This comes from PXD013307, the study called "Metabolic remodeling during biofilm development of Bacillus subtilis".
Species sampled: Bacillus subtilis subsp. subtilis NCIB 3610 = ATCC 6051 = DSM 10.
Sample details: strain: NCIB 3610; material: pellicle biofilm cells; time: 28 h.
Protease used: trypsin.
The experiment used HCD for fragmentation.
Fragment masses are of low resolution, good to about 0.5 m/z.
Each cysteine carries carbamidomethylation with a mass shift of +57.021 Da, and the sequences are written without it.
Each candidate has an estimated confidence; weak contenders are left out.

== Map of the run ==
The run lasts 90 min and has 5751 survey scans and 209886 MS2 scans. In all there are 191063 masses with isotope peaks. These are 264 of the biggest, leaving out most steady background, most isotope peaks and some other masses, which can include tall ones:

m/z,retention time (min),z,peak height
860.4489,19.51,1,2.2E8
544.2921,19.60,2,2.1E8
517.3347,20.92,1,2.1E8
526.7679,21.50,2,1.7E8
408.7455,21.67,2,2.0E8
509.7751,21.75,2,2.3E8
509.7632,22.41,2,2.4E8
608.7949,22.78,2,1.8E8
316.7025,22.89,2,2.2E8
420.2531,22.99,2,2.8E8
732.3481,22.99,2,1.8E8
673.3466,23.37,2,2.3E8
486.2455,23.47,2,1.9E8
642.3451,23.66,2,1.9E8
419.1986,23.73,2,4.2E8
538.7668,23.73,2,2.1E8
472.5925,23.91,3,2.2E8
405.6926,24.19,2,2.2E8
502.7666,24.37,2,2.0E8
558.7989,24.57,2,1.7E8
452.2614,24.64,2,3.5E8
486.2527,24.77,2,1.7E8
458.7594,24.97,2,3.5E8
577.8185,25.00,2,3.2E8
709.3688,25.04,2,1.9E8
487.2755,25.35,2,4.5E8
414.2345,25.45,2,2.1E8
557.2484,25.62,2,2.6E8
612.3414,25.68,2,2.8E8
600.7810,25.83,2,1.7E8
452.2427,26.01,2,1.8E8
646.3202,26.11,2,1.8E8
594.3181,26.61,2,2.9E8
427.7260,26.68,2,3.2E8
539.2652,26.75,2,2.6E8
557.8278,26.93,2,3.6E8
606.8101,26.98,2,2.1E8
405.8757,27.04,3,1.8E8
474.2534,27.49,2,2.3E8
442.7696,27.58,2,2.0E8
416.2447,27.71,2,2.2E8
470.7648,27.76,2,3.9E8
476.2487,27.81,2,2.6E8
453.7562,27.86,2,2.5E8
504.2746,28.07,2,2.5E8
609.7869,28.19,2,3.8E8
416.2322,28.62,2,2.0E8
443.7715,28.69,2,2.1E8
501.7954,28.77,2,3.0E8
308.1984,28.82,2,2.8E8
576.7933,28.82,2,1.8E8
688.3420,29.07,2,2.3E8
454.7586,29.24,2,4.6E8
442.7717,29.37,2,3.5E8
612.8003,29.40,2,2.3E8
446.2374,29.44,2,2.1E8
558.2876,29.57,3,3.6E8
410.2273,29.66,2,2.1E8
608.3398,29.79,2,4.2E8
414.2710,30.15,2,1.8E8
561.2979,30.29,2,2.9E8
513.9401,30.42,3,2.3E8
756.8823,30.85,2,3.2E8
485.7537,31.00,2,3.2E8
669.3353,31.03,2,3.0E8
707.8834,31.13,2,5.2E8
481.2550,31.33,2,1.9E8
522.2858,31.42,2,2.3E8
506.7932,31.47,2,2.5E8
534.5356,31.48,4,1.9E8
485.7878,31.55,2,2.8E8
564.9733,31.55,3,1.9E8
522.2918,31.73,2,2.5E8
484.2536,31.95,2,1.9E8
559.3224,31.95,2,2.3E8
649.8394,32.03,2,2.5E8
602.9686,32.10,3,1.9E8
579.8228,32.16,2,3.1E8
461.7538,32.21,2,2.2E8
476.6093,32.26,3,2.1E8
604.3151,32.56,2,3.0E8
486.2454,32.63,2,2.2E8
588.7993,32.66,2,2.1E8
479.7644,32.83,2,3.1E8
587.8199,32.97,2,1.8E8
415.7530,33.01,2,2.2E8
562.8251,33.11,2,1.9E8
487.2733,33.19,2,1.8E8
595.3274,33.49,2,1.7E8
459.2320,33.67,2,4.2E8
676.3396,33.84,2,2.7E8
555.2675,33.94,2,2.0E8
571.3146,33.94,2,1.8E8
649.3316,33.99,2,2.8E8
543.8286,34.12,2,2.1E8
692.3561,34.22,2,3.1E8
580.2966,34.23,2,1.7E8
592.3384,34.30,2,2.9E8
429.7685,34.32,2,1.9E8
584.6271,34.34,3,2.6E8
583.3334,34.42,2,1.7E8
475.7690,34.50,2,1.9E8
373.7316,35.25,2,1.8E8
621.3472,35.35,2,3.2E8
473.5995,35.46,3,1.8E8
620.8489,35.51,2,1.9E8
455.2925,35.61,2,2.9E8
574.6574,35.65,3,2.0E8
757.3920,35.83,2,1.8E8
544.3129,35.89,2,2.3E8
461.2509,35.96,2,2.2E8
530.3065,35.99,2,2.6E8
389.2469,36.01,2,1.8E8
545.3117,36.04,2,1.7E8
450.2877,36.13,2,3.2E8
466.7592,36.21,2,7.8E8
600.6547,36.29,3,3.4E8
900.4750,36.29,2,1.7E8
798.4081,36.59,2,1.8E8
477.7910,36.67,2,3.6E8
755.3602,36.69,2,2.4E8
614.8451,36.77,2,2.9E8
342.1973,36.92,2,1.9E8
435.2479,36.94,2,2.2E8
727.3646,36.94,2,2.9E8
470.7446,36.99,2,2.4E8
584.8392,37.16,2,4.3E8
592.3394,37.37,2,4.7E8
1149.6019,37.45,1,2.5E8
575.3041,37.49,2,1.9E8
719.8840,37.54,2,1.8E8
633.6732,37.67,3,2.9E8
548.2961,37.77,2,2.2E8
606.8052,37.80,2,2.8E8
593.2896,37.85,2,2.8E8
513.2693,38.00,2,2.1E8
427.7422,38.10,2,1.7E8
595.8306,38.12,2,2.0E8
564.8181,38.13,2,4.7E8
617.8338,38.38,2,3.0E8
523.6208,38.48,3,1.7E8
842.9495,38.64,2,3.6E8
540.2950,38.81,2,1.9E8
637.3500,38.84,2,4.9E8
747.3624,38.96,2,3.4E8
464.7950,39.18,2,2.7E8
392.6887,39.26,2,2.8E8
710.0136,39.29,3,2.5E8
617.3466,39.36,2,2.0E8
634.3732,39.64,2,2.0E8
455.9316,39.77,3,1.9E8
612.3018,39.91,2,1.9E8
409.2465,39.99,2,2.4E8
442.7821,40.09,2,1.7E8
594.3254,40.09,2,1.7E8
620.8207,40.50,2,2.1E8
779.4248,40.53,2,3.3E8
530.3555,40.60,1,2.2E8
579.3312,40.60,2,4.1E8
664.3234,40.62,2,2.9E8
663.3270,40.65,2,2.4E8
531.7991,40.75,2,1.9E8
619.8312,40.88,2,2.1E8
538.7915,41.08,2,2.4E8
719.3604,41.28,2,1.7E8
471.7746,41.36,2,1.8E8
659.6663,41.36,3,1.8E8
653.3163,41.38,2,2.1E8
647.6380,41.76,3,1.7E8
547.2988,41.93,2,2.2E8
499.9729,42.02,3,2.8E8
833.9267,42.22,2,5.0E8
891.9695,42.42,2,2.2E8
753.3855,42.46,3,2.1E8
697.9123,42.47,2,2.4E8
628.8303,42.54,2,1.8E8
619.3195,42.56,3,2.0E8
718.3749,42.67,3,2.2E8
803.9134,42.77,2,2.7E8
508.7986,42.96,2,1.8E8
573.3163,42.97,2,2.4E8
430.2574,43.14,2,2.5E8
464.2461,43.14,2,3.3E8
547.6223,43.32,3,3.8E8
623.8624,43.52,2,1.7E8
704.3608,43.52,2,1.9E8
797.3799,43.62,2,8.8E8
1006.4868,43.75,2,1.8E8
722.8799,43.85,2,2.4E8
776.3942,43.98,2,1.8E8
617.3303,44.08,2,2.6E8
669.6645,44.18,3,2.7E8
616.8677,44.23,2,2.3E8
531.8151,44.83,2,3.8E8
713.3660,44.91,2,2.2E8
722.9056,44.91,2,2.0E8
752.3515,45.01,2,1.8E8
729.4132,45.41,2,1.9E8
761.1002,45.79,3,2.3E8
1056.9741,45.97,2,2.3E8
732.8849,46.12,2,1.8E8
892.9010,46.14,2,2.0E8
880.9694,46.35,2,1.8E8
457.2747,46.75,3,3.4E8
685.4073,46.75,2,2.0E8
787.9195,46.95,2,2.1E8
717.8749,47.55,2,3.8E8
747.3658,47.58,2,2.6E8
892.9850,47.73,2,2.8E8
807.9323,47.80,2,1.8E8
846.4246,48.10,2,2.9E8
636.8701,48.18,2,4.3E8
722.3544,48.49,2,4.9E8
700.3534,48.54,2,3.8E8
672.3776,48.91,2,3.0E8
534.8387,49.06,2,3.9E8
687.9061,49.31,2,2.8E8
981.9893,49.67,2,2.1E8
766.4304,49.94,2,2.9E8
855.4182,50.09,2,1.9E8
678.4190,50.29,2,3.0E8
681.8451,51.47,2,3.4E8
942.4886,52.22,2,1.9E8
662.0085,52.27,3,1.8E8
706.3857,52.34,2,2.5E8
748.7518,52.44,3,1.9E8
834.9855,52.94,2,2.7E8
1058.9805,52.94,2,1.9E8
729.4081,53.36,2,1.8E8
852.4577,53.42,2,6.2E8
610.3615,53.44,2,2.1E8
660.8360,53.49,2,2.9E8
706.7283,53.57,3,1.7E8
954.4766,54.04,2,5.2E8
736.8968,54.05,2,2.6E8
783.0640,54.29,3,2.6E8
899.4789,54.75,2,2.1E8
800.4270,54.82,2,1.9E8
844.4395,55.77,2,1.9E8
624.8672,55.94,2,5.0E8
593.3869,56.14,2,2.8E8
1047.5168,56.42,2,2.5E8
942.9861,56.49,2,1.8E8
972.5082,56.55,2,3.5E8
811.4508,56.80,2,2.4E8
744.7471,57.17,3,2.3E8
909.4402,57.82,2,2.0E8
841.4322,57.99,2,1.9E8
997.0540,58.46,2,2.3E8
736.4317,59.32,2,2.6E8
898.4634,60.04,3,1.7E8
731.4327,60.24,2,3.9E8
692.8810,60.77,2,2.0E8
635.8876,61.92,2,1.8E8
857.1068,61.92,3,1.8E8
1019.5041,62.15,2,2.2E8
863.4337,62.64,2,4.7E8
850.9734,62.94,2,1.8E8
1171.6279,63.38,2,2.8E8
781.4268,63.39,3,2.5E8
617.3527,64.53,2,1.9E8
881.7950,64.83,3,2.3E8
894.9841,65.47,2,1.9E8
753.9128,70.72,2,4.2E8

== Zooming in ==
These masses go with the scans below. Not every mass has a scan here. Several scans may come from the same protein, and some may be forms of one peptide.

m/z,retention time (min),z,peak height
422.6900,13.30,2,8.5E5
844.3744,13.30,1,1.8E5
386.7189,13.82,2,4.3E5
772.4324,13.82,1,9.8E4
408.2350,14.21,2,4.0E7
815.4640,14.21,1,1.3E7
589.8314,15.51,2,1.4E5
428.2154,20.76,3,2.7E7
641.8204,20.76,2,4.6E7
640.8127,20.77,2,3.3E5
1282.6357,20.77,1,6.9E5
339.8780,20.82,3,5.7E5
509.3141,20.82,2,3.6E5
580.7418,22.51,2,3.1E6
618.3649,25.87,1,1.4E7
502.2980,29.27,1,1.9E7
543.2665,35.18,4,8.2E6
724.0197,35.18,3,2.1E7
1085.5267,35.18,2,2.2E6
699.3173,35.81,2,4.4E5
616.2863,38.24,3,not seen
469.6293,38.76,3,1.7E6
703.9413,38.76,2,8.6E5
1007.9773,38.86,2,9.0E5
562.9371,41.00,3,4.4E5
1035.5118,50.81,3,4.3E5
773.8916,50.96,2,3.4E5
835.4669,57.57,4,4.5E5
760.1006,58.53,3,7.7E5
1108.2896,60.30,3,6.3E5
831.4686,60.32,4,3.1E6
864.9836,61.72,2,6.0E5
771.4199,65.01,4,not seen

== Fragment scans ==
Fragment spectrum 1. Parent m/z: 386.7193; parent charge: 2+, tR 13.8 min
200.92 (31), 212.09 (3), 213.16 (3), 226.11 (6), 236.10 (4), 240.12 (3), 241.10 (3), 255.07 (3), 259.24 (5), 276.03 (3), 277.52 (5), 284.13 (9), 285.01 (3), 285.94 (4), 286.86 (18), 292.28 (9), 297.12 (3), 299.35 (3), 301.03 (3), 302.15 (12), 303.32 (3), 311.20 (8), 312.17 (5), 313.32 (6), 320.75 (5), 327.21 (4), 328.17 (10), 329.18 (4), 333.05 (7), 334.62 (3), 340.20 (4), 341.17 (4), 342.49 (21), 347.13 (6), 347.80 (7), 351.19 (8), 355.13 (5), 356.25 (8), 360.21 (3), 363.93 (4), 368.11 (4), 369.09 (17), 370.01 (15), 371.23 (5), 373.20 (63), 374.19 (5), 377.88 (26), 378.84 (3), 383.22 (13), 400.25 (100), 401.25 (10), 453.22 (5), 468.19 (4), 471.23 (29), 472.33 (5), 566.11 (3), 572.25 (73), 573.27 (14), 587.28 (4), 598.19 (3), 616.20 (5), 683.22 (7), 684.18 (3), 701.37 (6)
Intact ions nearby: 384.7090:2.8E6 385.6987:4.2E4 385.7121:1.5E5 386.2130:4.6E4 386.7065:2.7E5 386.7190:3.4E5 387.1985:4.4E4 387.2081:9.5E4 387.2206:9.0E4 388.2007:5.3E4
Match: AETAPKR (almost certain)
From: Large ribosomal subunit protein uL3 (rplC, P42920)
Fragment ions:
200.92 → b2
284.13 → b3-H2O
286.86 → y5++
302.15 → b3
351.19 → y6++
355.13 → b4-H2O
373.20 → b4
374.19 → b4 iso1
377.88 → precursor-H2O++
383.22 → y3-NH3
400.25 → y3
401.25 → y3 iso1
471.23 → y4
472.33 → y4 iso1
572.25 → y5
573.27 → y5 iso1
701.37 → y6

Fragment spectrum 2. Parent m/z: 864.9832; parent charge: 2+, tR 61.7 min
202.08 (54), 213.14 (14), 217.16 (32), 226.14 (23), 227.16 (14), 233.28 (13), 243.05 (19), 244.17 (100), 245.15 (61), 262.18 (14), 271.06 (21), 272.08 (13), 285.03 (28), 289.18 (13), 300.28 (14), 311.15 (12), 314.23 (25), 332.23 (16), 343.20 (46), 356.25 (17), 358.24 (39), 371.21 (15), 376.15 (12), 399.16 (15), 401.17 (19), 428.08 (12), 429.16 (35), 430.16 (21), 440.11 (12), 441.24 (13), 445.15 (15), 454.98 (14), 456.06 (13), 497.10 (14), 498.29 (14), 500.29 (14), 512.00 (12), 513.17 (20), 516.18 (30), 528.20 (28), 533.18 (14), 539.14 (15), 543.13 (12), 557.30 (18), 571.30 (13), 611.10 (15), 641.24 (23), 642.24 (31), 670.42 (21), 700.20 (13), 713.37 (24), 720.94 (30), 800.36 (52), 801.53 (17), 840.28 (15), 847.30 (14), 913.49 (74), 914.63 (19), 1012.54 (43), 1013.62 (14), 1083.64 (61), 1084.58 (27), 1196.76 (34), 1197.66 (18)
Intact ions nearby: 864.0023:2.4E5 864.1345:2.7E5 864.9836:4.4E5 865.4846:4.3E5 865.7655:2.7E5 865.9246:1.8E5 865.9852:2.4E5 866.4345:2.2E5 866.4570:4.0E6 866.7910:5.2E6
Match: NSSPFLAVLSAEGIVPK (almost certain)
From: Cell cycle regulator CcrZ (ccrZ, C0SPC1)
Fragment ions:
202.08 → b2
226.14 → y2-H2O
244.17 → y2
271.06 → b3-H2O
289.18 → b3
343.20 → y3
513.17 → y5
516.18 → b5-NH3
533.18 → b5
642.24 → y6
700.20 → b7-NH3
713.37 → y7
720.94 → y14++
800.36 → y8
801.53 → y8 iso1
913.49 → y9
914.63 → y9 iso1
1012.54 → y10
1013.62 → y10 iso1
1083.64 → y11
1084.58 → y11 iso1
1196.76 → y12
1197.66 → y12 iso1

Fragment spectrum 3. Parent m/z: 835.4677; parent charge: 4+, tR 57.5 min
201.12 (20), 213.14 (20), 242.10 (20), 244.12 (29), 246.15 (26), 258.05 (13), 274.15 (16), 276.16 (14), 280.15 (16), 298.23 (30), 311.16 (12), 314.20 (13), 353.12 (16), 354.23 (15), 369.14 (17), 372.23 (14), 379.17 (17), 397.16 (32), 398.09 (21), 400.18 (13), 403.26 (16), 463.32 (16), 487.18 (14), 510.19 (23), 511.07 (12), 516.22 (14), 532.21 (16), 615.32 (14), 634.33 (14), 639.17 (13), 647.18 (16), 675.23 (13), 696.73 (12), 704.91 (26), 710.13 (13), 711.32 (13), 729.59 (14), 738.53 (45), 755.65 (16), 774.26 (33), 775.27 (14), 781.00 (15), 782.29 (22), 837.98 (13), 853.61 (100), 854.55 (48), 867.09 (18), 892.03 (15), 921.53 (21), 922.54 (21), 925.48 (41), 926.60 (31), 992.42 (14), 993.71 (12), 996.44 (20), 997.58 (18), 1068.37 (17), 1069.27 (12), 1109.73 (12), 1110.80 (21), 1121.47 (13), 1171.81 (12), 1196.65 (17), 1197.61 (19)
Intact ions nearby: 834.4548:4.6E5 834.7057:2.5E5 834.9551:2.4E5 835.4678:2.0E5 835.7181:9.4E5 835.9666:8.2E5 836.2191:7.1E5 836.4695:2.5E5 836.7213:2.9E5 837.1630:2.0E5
Match: KIGM(ox)TQVFAENGDLIPVTVIEAAPNVVLQKK (almost certain)
From: Large ribosomal subunit protein uL3 (rplC, P42920)
Fragment ions:
242.10 → b2
258.05 → y2-NH3
274.15 → b5++
403.26 → y3
463.32 → y8++
516.22 → y4
615.32 → y5
675.23 → b6
774.26 → b7
775.27 → b7 iso1
853.61 → y16++
921.53 → b8
925.48 → y8
926.60 → y8 iso1
992.42 → b9
996.44 → y9
1109.73 → y21++
1121.47 → b10
1196.65 → y11

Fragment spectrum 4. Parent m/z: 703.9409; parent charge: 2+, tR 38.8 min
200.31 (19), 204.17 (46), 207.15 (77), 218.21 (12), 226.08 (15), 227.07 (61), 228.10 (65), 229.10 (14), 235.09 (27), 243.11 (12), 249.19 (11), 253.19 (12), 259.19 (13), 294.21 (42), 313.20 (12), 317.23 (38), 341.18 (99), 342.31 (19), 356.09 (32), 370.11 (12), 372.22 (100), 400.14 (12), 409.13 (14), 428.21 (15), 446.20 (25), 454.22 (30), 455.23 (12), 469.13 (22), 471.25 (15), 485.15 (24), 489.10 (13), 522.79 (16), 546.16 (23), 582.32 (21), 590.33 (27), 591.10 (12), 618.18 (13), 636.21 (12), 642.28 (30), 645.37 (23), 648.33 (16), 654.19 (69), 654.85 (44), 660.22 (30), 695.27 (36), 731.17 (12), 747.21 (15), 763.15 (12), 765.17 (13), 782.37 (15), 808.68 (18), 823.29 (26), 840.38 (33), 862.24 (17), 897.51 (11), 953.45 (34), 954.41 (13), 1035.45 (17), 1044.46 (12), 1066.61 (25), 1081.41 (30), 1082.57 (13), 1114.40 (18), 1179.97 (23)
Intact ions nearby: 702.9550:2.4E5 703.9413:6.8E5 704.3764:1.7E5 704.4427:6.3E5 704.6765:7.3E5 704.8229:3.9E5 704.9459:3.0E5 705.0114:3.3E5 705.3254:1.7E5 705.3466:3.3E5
Match: NLLLIK(but)GNVPGAK (highly likely)
From: Large ribosomal subunit protein uL3 (rplC, P42920)
Fragment ions:
218.21 → y2
228.10 → b2
313.20 → a3
341.18 → b3
372.22 → y4
454.22 → b4
455.23 → b4 iso1
471.25 → y5
590.33 → y11++
642.28 → y7
695.27 → precursor-H2O++
840.38 → y8
953.45 → y9
954.41 → y9 iso1
1066.61 → y10

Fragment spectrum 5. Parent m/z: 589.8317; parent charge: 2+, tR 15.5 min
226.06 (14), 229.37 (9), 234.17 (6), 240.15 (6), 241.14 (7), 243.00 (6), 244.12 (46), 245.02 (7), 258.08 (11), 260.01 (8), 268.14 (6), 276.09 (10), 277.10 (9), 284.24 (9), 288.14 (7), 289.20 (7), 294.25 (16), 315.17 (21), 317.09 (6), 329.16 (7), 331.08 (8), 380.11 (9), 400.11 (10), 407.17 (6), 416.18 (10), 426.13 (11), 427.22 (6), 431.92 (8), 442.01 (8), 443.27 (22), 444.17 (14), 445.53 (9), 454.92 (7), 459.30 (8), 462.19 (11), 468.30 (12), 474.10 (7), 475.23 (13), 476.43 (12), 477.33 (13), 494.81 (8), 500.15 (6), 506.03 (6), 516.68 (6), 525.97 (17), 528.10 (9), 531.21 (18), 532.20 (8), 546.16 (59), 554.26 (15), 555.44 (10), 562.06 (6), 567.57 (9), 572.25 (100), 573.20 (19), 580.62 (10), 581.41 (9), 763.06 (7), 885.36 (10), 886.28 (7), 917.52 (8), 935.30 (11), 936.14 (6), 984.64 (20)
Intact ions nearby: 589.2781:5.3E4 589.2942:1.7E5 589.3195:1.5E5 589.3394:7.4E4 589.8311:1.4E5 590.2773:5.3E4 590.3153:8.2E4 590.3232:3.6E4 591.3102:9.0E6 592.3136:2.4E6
Match: GHVAK(but)AETAPK (more likely than not)
From: Large ribosomal subunit protein uL3 (rplC, P42920), if the peptide is right
Fragment ions:
226.06 → y2-H2O
244.12 → y2
276.09 → b3-H2O
294.25 → b3
315.17 → y3
416.18 → y4
443.27 → y8++
546.16 → b5-NH3
885.36 → y8
886.28 → y8 iso1
917.52 → b9-H2O
935.30 → b9
936.14 → b9 iso1
984.64 → y9

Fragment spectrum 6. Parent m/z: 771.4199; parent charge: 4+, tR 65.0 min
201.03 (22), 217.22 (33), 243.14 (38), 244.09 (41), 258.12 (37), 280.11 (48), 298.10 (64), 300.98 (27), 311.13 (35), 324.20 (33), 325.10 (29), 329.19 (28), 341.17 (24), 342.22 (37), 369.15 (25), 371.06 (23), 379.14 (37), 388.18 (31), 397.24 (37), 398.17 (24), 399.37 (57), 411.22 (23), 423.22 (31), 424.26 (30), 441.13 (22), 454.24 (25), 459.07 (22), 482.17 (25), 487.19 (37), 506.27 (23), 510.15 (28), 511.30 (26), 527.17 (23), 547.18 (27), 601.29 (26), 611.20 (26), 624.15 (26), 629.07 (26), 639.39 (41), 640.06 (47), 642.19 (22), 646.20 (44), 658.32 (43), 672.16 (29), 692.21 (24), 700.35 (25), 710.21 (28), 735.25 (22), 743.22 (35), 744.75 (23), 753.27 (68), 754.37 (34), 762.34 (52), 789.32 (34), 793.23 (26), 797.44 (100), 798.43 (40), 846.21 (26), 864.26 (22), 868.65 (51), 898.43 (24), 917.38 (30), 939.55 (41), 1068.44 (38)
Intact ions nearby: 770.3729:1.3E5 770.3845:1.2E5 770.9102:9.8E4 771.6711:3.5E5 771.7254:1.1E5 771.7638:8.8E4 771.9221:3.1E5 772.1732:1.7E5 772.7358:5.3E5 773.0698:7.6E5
Match: IGM(ox)TQVFAENGDLIPVTVIEAAPNVVLQK (highly likely)
From: Large ribosomal subunit protein uL3 (rplC, P42920)
Fragment ions:
371.06 → y3-NH3
388.18 → y3
399.37 → y7++
487.19 → y4
547.18 → b5
646.20 → b6
700.35 → y6
753.27 → b14++
789.32 → y15++
793.23 → b7
797.44 → y7
798.43 → y7 iso1
846.21 → y16++ or b8-H2O
864.26 → b8
868.65 → y8
939.55 → y9
1068.44 → y10

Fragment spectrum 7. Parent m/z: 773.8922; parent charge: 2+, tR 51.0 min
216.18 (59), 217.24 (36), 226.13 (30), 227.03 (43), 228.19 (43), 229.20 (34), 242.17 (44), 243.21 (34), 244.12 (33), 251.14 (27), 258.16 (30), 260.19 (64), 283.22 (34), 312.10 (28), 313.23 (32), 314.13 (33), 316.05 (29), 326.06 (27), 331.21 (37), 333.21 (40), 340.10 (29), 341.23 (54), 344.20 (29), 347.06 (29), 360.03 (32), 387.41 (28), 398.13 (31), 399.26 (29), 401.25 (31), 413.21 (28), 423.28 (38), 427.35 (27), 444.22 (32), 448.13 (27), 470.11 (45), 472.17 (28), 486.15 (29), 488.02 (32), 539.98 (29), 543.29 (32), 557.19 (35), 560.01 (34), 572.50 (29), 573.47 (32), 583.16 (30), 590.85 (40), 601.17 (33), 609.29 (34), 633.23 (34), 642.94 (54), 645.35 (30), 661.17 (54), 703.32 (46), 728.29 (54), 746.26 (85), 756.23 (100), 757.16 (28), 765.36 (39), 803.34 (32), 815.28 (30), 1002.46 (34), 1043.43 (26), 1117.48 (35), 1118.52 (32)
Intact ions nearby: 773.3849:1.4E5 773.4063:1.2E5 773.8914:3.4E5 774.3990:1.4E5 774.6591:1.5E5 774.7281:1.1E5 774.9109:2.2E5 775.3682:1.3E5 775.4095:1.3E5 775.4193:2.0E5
Match: NTDSQWIEELALK (highly likely)
From: RNA polymerase sigma-G factor (sigG, P19940)
Fragment ions:
216.18 → b2
242.17 → y2-H2O
260.19 → y2
313.23 → y3-H2O or b3-H2O
331.21 → y3 or b3
427.35 → y4-NH3
444.22 → y4
573.47 → y5
815.28 → y7

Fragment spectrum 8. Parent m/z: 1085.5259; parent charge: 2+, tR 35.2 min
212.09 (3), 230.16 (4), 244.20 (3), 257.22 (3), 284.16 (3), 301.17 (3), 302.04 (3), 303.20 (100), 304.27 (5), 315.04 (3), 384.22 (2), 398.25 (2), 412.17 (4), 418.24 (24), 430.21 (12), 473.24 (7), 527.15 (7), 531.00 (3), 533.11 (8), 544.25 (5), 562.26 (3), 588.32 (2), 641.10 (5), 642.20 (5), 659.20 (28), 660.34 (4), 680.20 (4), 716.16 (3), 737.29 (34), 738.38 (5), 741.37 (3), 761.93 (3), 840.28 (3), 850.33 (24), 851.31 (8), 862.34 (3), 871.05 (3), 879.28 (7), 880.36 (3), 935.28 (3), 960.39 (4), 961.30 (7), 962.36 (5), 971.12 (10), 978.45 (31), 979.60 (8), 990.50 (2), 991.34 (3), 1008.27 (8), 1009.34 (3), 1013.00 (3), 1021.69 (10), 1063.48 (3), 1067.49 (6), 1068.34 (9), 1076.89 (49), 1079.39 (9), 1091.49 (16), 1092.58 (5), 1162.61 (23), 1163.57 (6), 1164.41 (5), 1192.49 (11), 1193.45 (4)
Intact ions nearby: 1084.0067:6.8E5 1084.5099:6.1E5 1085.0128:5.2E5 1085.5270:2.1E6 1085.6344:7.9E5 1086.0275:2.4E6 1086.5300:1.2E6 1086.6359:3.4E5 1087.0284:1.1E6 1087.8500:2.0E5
Match: KTAENDGYEAIQLGFDDKR (almost certain)
From: Large ribosomal subunit protein uL3 (rplC, P42920)
Fragment ions:
212.09 → b2-H2O
230.16 → b2
284.16 → b3-NH3
301.17 → b3
303.20 → y2
412.17 → b4-H2O
418.24 → y3
430.21 → b4
527.15 → b5-NH3
533.11 → y4
544.25 → b5
642.20 → b6-NH3
659.20 → b6
660.34 → b6 iso1
680.20 → y5
716.16 → b7
737.29 → y6
738.38 → y6 iso1
850.33 → y7
862.34 → b8-NH3
879.28 → b8
880.36 → b8 iso1
960.39 → y8-H2O
971.12 → y17++
978.45 → y8
979.60 → y8 iso1
991.34 → b9-NH3
1008.27 → b9
1009.34 → b9 iso1
1021.69 → y18++
1076.89 → precursor-H2O++
1079.39 → b10
1091.49 → y9
1092.58 → y9 iso1
1162.61 → y10
1163.57 → y10 iso1
1192.49 → b11
1193.45 → b11 iso1

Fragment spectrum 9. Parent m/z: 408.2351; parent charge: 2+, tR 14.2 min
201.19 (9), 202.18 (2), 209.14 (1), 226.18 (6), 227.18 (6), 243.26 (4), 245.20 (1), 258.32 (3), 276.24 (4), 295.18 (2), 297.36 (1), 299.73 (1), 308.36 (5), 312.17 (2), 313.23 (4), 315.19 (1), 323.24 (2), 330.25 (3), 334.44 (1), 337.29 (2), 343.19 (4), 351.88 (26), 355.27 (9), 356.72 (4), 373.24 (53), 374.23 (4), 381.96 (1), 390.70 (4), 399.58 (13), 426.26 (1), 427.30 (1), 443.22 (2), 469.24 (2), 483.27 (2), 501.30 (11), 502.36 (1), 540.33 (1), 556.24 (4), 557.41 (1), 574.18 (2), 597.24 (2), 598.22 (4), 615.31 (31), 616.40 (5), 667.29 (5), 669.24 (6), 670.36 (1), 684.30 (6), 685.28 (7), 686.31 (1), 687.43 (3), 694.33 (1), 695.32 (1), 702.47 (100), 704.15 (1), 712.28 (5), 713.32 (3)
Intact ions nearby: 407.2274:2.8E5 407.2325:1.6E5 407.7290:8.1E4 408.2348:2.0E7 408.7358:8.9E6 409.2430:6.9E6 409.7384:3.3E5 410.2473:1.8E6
Match: LSNKPEK (almost certain)
From: Large ribosomal subunit protein uL3 (rplC, P42920)
Fragment ions:
201.19 → b2
276.24 → y2
351.88 → y6++
355.27 → y3-H2O
373.24 → y3
374.23 → y3 iso1
399.58 → precursor-H2O++
483.27 → y4-H2O
501.30 → y4
502.36 → y4 iso1
615.31 → y5
616.40 → y5 iso1
684.30 → y6-H2O
685.28 → y6-NH3
686.31 → y6-NH3 iso1
702.47 → y6

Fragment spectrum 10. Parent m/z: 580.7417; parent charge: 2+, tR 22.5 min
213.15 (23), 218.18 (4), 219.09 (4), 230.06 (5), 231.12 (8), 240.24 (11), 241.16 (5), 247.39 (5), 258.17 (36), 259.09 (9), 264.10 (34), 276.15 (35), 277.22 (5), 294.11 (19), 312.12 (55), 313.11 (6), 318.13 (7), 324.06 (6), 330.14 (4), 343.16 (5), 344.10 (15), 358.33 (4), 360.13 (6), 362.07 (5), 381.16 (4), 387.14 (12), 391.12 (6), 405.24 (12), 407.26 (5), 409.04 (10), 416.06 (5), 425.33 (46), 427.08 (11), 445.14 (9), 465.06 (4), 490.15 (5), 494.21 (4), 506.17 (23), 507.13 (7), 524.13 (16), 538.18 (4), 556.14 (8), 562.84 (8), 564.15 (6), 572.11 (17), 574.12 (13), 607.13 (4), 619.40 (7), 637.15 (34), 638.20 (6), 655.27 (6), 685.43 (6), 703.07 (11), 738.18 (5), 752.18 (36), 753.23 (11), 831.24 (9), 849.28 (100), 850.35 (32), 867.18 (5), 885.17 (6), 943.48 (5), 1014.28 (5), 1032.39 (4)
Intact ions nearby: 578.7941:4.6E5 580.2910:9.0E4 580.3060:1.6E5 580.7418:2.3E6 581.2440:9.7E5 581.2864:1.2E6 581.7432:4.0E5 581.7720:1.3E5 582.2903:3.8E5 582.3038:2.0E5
Match: YQDM(ox)TTEEK (almost certain)
From: DUF4942 domain-containing protein (B4122_1222, A0AAP1H992)
Fragment ions:
258.17 → y2-H2O
264.10 → a2
276.15 → y2
387.14 → y3-H2O
405.24 → y3
407.26 → b3
506.17 → y4
507.13 → y4 iso1
637.15 → b5-H2O
655.27 → b5
738.18 → b6-H2O
867.18 → b7-H2O
1014.28 → b8

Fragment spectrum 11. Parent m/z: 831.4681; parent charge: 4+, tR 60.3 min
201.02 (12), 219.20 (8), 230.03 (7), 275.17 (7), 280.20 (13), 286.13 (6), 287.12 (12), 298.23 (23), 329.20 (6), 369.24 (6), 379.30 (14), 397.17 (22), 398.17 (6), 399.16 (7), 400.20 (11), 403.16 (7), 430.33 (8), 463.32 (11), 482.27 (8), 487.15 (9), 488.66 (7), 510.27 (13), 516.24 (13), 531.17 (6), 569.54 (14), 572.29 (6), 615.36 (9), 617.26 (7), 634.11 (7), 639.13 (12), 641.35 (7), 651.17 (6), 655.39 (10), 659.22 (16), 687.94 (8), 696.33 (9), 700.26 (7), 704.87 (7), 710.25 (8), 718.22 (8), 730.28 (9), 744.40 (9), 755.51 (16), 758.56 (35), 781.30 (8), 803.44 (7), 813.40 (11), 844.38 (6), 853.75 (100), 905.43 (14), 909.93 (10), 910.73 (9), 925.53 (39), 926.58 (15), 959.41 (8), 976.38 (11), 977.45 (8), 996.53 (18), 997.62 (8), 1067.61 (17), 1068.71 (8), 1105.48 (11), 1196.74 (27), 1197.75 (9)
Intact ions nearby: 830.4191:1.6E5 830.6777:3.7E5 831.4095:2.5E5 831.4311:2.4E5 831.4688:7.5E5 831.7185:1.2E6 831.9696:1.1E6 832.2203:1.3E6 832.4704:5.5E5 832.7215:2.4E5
Compared with scan 3, the neutral mass is about 16.00 Da lighter. Recurring here: scan 3's y3, y4, y5, y8, y8++, y9, y11 and y16++. Moved by the same mass: scan 3's b6 to 659.22, b8 to 905.43, b9 to 976.38, b10 to 1105.48.
Match: KIGMTQVFAENGDLIPVTVIEAAPNVVLQKK (almost certain)
From: Large ribosomal subunit protein uL3 (rplC, P42920)
Fragment ions:
275.17 → y2
403.16 → y3
430.33 → b4
463.32 → y8++
488.66 → b9++
516.24 → y4
531.17 → b5
569.54 → y16+++
615.36 → y5
641.35 → b6-H2O
655.39 → y12++
659.22 → b6
704.87 → y13++
755.51 → y14++
853.75 → y16++
905.43 → b8
909.93 → y17++
925.53 → y8
926.58 → y8 iso1
959.41 → b9-NH3
976.38 → b9
977.45 → b9 iso1
996.53 → y9
997.62 → y9 iso1
1067.61 → y10
1068.71 → y10 iso1
1105.48 → b10
1196.74 → y11
1197.75 → y11 iso1

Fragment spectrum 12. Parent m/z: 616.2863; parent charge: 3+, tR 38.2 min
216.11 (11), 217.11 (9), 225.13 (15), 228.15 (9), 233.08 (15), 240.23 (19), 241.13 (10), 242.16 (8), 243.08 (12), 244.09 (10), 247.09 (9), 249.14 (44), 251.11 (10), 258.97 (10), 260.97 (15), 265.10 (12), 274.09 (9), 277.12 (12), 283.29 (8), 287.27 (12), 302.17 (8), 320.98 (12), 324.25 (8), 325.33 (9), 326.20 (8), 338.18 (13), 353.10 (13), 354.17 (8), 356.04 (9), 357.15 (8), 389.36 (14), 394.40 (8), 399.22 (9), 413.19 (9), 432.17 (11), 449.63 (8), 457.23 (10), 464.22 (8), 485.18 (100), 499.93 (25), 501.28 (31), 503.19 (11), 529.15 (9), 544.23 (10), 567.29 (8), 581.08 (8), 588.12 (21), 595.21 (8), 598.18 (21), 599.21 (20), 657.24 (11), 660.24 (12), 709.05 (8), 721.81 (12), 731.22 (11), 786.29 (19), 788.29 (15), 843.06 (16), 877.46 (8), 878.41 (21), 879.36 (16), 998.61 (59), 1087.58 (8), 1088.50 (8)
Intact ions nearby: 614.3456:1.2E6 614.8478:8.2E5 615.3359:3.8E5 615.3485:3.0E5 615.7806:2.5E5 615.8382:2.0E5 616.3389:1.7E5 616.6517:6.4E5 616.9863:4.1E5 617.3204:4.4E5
Match: MENGDVITAQHWMTGR selected as M+1 (less likely)
From: Cell cycle regulator CcrZ (ccrZ, C0SPC1), if the peptide is right
Fragment ions:
243.08 → b2-H2O
260.97 → b2
394.40 → y6++
432.17 → b4
464.22 → y4
529.15 → b5-H2O
544.23 → y9++
1087.58 → y9

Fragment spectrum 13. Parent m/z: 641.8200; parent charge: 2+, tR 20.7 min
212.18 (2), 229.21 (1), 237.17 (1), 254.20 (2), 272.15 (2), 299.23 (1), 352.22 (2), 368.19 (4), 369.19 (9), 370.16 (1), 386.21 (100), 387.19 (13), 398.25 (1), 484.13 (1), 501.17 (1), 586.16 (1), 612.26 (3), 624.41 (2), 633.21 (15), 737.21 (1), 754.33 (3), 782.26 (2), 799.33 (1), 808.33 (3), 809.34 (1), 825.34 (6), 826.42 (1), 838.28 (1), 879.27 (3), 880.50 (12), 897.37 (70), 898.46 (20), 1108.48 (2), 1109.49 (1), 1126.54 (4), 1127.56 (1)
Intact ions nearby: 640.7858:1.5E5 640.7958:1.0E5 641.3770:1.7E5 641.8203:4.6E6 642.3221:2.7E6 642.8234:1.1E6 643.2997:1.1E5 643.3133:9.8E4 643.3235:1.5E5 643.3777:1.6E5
Match: RPGSMGPVDPNR (almost certain)
From: Large ribosomal subunit protein uL3 (rplC, P42920)
Fragment ions:
272.15 → y2-NH3
368.19 → y3-H2O
369.19 → y3-NH3
386.21 → y3
387.19 → y3 iso1
879.27 → b9-H2O
880.50 → b9-NH3
897.37 → b9
898.46 → b9 iso1
1126.54 → y11
1127.56 → y11 iso1

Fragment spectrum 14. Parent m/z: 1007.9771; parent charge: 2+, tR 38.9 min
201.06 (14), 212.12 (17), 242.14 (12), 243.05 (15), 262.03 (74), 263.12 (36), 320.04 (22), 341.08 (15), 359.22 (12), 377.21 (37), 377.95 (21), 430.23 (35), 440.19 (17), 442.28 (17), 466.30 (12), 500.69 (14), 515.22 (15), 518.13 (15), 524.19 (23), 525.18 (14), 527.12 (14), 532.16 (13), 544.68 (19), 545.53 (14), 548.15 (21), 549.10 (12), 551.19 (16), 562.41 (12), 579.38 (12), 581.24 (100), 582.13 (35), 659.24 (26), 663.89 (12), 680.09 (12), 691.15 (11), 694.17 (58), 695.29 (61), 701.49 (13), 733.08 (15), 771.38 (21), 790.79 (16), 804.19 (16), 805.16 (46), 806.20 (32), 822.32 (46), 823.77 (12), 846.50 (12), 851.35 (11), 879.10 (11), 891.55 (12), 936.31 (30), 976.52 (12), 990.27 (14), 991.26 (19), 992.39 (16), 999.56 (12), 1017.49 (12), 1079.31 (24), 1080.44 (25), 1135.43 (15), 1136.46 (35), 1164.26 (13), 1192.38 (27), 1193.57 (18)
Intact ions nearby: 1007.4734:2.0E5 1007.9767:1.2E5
Match: KTAENDGYEAIQLGFDDK selected as M+1 (almost certain)
From: Large ribosomal subunit protein uL3 (rplC, P42920)
Fragment ions:
212.12 → b2-H2O
262.03 → y2
377.21 → y3
430.23 → b4
524.19 → y4
527.12 → b5-NH3
581.24 → y5
582.13 → y5 iso1
659.24 → b6
694.17 → y6
822.32 → y7
851.35 → a8
879.10 → b8
990.27 → b9-H2O
991.26 → b9-NH3
1079.31 → b10
1135.43 → y10
1192.38 → b11
1193.57 → b11 iso1

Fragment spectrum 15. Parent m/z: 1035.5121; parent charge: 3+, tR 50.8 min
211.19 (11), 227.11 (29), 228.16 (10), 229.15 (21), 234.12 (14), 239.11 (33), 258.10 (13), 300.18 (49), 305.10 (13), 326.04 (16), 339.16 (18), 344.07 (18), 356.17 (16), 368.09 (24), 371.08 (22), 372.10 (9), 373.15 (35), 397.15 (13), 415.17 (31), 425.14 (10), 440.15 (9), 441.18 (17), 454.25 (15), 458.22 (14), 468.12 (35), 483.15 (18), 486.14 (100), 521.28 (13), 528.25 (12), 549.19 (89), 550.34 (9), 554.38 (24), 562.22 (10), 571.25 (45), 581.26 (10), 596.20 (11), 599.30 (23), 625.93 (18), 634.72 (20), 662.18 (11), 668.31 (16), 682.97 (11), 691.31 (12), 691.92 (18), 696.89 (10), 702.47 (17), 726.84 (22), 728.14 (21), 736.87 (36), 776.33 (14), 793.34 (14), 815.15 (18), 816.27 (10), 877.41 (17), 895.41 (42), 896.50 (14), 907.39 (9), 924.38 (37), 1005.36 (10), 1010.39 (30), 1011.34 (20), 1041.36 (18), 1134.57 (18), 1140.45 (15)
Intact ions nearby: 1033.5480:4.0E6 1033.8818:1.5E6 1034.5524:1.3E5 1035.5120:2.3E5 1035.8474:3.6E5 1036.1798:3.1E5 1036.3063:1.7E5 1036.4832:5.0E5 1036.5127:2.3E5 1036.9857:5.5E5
Match: unknown

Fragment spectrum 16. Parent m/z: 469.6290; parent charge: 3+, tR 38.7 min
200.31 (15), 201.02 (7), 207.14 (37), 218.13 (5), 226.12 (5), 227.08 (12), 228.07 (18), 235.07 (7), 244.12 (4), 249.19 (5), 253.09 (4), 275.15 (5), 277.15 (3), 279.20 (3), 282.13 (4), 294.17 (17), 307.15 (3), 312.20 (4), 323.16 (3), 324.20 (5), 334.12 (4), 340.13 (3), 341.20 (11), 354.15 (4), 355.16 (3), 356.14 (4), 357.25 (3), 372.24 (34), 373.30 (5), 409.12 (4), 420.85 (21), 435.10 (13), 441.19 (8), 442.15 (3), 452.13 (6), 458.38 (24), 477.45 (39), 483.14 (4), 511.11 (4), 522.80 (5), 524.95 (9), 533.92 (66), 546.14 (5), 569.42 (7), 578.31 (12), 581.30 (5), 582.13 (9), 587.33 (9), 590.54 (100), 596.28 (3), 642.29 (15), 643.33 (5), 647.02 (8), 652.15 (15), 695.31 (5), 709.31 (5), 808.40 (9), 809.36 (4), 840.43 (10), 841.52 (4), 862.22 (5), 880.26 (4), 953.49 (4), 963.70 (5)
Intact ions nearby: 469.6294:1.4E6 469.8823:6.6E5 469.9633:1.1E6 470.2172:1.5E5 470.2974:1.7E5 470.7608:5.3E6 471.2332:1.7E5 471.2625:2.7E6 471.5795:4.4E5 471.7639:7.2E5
Same neutral mass as scan 4, at another charge and at about the same time. Shared peaks include scan 4's b2, b3, y2, y4, y7, y8, y9 and y11++.
Match: NLLLIK(but)GNVPGAK (about even)
From: Large ribosomal subunit protein uL3 (rplC, P42920), if the peptide is right
Fragment ions:
218.13 → y2
228.07 → b2
275.15 → y3
323.16 → b3-H2O
341.20 → b3
354.15 → y4-H2O
372.24 → y4
373.30 → y4 iso1
420.85 → y8++
477.45 → y9++
533.92 → y10++
590.54 → y11++
642.29 → y7
643.33 → y7 iso1
647.02 → y12++
840.43 → y8
841.52 → y8 iso1
953.49 → y9

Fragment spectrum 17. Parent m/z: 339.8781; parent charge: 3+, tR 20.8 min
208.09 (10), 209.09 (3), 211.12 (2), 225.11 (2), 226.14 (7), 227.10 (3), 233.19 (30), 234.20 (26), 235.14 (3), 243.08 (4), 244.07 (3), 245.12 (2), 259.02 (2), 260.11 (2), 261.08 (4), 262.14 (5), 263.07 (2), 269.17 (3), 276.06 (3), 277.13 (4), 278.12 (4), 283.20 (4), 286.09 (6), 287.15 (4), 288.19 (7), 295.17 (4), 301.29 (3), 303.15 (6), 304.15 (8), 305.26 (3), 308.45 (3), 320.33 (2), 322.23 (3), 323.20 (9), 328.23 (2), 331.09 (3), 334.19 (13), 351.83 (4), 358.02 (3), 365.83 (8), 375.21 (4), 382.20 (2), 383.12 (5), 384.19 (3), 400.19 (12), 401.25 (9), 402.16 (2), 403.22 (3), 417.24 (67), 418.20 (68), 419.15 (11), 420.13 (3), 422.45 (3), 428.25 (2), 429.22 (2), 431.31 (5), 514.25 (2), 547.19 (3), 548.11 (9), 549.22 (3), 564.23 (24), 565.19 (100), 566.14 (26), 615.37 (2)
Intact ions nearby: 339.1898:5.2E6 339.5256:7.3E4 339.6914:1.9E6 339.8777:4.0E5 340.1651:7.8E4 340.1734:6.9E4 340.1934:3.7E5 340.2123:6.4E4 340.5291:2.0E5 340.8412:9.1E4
Match: RFVK(but)ELR (highly likely)
From: Large ribosomal subunit protein uL3 (rplC, P42920)
Fragment ions:
288.19 → y2
304.15 → b2
334.19 → precursor-H2O+++
400.19 → y3-NH3
403.22 → b3
417.24 → y3
615.37 → y4

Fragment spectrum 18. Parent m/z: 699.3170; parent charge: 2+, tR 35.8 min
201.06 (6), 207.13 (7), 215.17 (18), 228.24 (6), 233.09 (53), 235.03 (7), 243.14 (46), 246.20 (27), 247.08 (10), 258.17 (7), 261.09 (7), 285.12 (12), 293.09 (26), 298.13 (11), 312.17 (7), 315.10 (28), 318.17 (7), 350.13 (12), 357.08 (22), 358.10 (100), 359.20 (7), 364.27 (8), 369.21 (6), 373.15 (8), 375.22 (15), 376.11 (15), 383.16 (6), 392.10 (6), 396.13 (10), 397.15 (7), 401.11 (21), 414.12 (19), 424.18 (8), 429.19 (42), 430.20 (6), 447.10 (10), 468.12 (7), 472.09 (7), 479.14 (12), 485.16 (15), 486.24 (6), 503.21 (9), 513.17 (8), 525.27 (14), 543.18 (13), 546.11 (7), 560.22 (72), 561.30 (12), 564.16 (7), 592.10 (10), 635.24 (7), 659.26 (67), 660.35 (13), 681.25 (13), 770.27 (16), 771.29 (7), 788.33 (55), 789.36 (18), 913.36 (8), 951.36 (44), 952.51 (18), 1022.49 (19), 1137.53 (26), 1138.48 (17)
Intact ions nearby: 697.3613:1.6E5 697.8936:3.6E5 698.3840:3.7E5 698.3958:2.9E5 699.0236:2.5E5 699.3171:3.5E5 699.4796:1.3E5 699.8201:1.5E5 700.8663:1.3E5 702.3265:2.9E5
Match: EMDAYEVGQEVK (almost certain)
From: Large ribosomal subunit protein uL3 (rplC, P42920)
Fragment ions:
228.24 → y2-H2O
233.09 → a2
243.14 → b2-H2O
246.20 → y2
261.09 → b2
358.10 → b3-H2O
359.20 → b3-H2O iso1
375.22 → y3
376.11 → b3
429.19 → b4-H2O
430.20 → b4-H2O iso1
447.10 → b4
485.16 → y4-H2O
503.21 → y4
543.18 → y5-NH3
560.22 → y5
561.30 → y5 iso1
592.10 → b5-H2O
659.26 → y6
660.35 → y6 iso1
788.33 → y7
789.36 → y7 iso1
951.36 → y8
952.51 → y8 iso1
1022.49 → y9
1137.53 → y10
1138.48 → y10 iso1

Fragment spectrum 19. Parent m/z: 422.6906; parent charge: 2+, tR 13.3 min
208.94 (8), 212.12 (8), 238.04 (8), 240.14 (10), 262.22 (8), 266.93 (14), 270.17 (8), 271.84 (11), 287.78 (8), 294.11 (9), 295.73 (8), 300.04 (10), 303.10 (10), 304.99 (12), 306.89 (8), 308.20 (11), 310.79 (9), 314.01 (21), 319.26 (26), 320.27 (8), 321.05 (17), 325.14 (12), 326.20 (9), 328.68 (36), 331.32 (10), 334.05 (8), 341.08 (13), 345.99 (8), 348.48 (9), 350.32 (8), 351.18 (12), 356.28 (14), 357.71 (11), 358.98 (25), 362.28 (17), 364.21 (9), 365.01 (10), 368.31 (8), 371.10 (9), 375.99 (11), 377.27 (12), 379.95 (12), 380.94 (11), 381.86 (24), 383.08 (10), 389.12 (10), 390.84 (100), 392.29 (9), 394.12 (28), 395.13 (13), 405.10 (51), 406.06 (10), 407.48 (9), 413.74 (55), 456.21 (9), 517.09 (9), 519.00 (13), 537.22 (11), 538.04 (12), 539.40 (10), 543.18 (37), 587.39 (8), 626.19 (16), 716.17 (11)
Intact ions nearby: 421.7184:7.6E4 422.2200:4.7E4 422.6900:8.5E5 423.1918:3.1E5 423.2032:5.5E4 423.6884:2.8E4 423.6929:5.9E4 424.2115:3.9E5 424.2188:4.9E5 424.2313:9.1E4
Match: GPM(ox)SHGSR (almost certain)
From: Large ribosomal subunit protein uL3 (rplC, P42920)
Fragment ions:
262.22 → y2
319.26 → y3
345.99 → y6++
371.10 → b4-H2O
389.12 → b4
413.74 → precursor-H2O++
456.21 → y4
543.18 → y5

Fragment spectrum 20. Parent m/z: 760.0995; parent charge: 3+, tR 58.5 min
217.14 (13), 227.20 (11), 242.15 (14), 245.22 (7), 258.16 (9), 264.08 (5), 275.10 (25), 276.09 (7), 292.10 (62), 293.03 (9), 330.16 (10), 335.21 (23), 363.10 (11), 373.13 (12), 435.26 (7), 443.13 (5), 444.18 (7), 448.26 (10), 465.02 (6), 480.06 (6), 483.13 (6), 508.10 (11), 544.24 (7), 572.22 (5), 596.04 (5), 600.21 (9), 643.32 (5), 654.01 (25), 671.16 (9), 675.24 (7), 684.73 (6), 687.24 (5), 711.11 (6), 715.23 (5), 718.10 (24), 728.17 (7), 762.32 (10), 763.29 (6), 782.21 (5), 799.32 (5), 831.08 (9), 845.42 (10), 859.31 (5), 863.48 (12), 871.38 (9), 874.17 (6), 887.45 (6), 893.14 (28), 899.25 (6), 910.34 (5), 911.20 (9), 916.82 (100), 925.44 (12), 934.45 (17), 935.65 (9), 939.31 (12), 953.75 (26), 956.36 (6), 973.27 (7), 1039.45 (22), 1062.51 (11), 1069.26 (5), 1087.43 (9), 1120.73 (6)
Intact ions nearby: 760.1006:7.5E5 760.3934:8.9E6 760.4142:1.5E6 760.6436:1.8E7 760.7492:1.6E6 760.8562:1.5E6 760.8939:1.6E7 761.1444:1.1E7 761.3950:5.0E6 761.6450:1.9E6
Match: unidentified

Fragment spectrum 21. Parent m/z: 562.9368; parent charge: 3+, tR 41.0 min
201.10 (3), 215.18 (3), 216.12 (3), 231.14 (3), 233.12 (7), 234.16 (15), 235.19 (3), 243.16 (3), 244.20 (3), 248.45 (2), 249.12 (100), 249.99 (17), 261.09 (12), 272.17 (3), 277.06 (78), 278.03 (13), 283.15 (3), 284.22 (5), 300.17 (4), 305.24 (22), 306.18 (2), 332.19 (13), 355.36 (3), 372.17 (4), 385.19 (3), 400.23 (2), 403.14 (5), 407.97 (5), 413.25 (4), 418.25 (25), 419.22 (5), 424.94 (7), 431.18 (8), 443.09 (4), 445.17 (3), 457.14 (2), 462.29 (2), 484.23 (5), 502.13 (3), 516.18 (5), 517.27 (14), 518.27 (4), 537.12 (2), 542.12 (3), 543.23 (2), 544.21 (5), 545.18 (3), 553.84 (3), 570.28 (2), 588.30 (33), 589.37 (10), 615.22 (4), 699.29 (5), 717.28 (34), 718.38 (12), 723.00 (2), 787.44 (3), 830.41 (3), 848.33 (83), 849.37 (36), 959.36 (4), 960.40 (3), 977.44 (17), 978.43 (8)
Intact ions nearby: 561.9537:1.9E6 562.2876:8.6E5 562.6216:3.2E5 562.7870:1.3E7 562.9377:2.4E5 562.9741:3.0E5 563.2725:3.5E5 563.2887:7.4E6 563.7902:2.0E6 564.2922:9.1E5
Match: no reliable match

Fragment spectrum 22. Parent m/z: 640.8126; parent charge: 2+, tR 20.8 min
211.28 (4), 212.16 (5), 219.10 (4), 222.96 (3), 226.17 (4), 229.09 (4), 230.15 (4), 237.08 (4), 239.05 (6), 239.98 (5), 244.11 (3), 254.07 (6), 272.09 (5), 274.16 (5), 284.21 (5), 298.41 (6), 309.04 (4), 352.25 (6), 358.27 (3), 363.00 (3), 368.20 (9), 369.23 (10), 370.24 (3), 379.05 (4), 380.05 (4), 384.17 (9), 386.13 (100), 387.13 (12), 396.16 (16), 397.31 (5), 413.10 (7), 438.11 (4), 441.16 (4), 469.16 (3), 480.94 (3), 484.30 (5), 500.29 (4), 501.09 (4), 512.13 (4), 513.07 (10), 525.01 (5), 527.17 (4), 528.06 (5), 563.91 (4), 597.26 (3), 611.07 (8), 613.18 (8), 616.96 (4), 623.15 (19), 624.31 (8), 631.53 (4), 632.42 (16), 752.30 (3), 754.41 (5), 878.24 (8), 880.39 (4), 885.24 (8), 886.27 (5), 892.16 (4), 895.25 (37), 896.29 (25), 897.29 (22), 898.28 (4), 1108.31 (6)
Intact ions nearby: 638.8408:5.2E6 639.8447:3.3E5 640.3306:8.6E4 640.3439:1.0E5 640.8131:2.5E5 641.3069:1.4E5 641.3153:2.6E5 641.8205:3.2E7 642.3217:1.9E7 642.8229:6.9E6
Match: RPGS(-h2o)M(ox)GPVDPNR (less likely)
From: Large ribosomal subunit protein uL3 (rplC, P42920), if the peptide is right
Fragment ions:
226.17 → a2
237.08 → b2-NH3
254.07 → b2
272.09 → y2-NH3
352.25 → a4
363.00 → b4-NH3
368.20 → y3-H2O
386.13 → y3
387.13 → y3 iso1
501.09 → y4
527.17 → b5
754.41 → y7
878.24 → b9-NH3
895.25 → b9
896.29 → b9 iso1

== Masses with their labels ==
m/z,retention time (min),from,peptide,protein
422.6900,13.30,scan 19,GPM(ox)SHGSR,rplC
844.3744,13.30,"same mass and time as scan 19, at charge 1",GPM(ox)SHGSR,rplC
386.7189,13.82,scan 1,AETAPKR,rplC
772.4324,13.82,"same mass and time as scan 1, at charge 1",AETAPKR,rplC
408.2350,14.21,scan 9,LSNKPEK,rplC
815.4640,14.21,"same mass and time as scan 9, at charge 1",LSNKPEK,rplC
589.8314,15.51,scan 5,GHVAK(but)AETAPK (uncertain),"rplC, if the peptide is right"
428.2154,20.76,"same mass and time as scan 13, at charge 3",RPGSMGPVDPNR,rplC
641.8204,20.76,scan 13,RPGSMGPVDPNR,rplC
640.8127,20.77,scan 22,RPGS(-h2o)M(ox)GPVDPNR (only a guess),"rplC, if the peptide is right"
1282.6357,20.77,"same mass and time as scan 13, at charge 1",RPGSMGPVDPNR,rplC
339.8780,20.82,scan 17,RFVK(but)ELR,rplC
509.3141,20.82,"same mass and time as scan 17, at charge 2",RFVK(but)ELR,rplC
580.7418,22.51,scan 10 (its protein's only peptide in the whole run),YQDM(ox)TTEEK,DUF4942 domain-containing protein (A0AAP1H992) (rests on one peptide)
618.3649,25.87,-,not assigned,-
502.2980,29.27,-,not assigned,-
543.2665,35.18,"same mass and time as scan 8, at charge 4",KTAENDGYEAIQLGFDDKR,rplC
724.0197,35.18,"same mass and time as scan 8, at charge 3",KTAENDGYEAIQLGFDDKR,rplC
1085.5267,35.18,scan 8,KTAENDGYEAIQLGFDDKR,rplC
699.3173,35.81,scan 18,EMDAYEVGQEVK,rplC
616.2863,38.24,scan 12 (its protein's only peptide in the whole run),MENGDVITAQHWMTGR selected as M+1 (only a guess),"ccrZ, if the peptide is right (rests on one peptide)"
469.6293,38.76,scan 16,NLLLIK(but)GNVPGAK (uncertain),"rplC, if the peptide is right"
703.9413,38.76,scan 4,NLLLIK(but)GNVPGAK,rplC
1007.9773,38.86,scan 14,KTAENDGYEAIQLGFDDK selected as M+1,rplC
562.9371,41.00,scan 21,not assigned,-
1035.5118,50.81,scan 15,not assigned,-
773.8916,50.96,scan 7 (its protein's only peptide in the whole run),NTDSQWIEELALK,sigG (rests on one peptide)
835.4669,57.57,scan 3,KIGM(ox)TQVFAENGDLIPVTVIEAAPNVVLQKK,rplC
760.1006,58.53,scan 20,not assigned,-
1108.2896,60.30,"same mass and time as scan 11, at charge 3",KIGMTQVFAENGDLIPVTVIEAAPNVVLQKK,rplC
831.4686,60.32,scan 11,KIGMTQVFAENGDLIPVTVIEAAPNVVLQKK,rplC
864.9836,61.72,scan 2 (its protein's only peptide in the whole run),NSSPFLAVLSAEGIVPK,ccrZ (rests on one peptide)
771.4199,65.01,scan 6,IGM(ox)TQVFAENGDLIPVTVIEAAPNVVLQK,rplC

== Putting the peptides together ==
- Scans 1, 3, 4, 6, 8, 9, 11, 13, 14, 17, 18 and 19: 11 peptides of Large ribosomal subunit protein uL3 (rplC, P42920). These scans cover residues 9-57, 60-66, 72-84, 87-98, 131-138, 142-153 and 184-196 of its 209 residues. Scans 5, 16 and 22 may belong here too.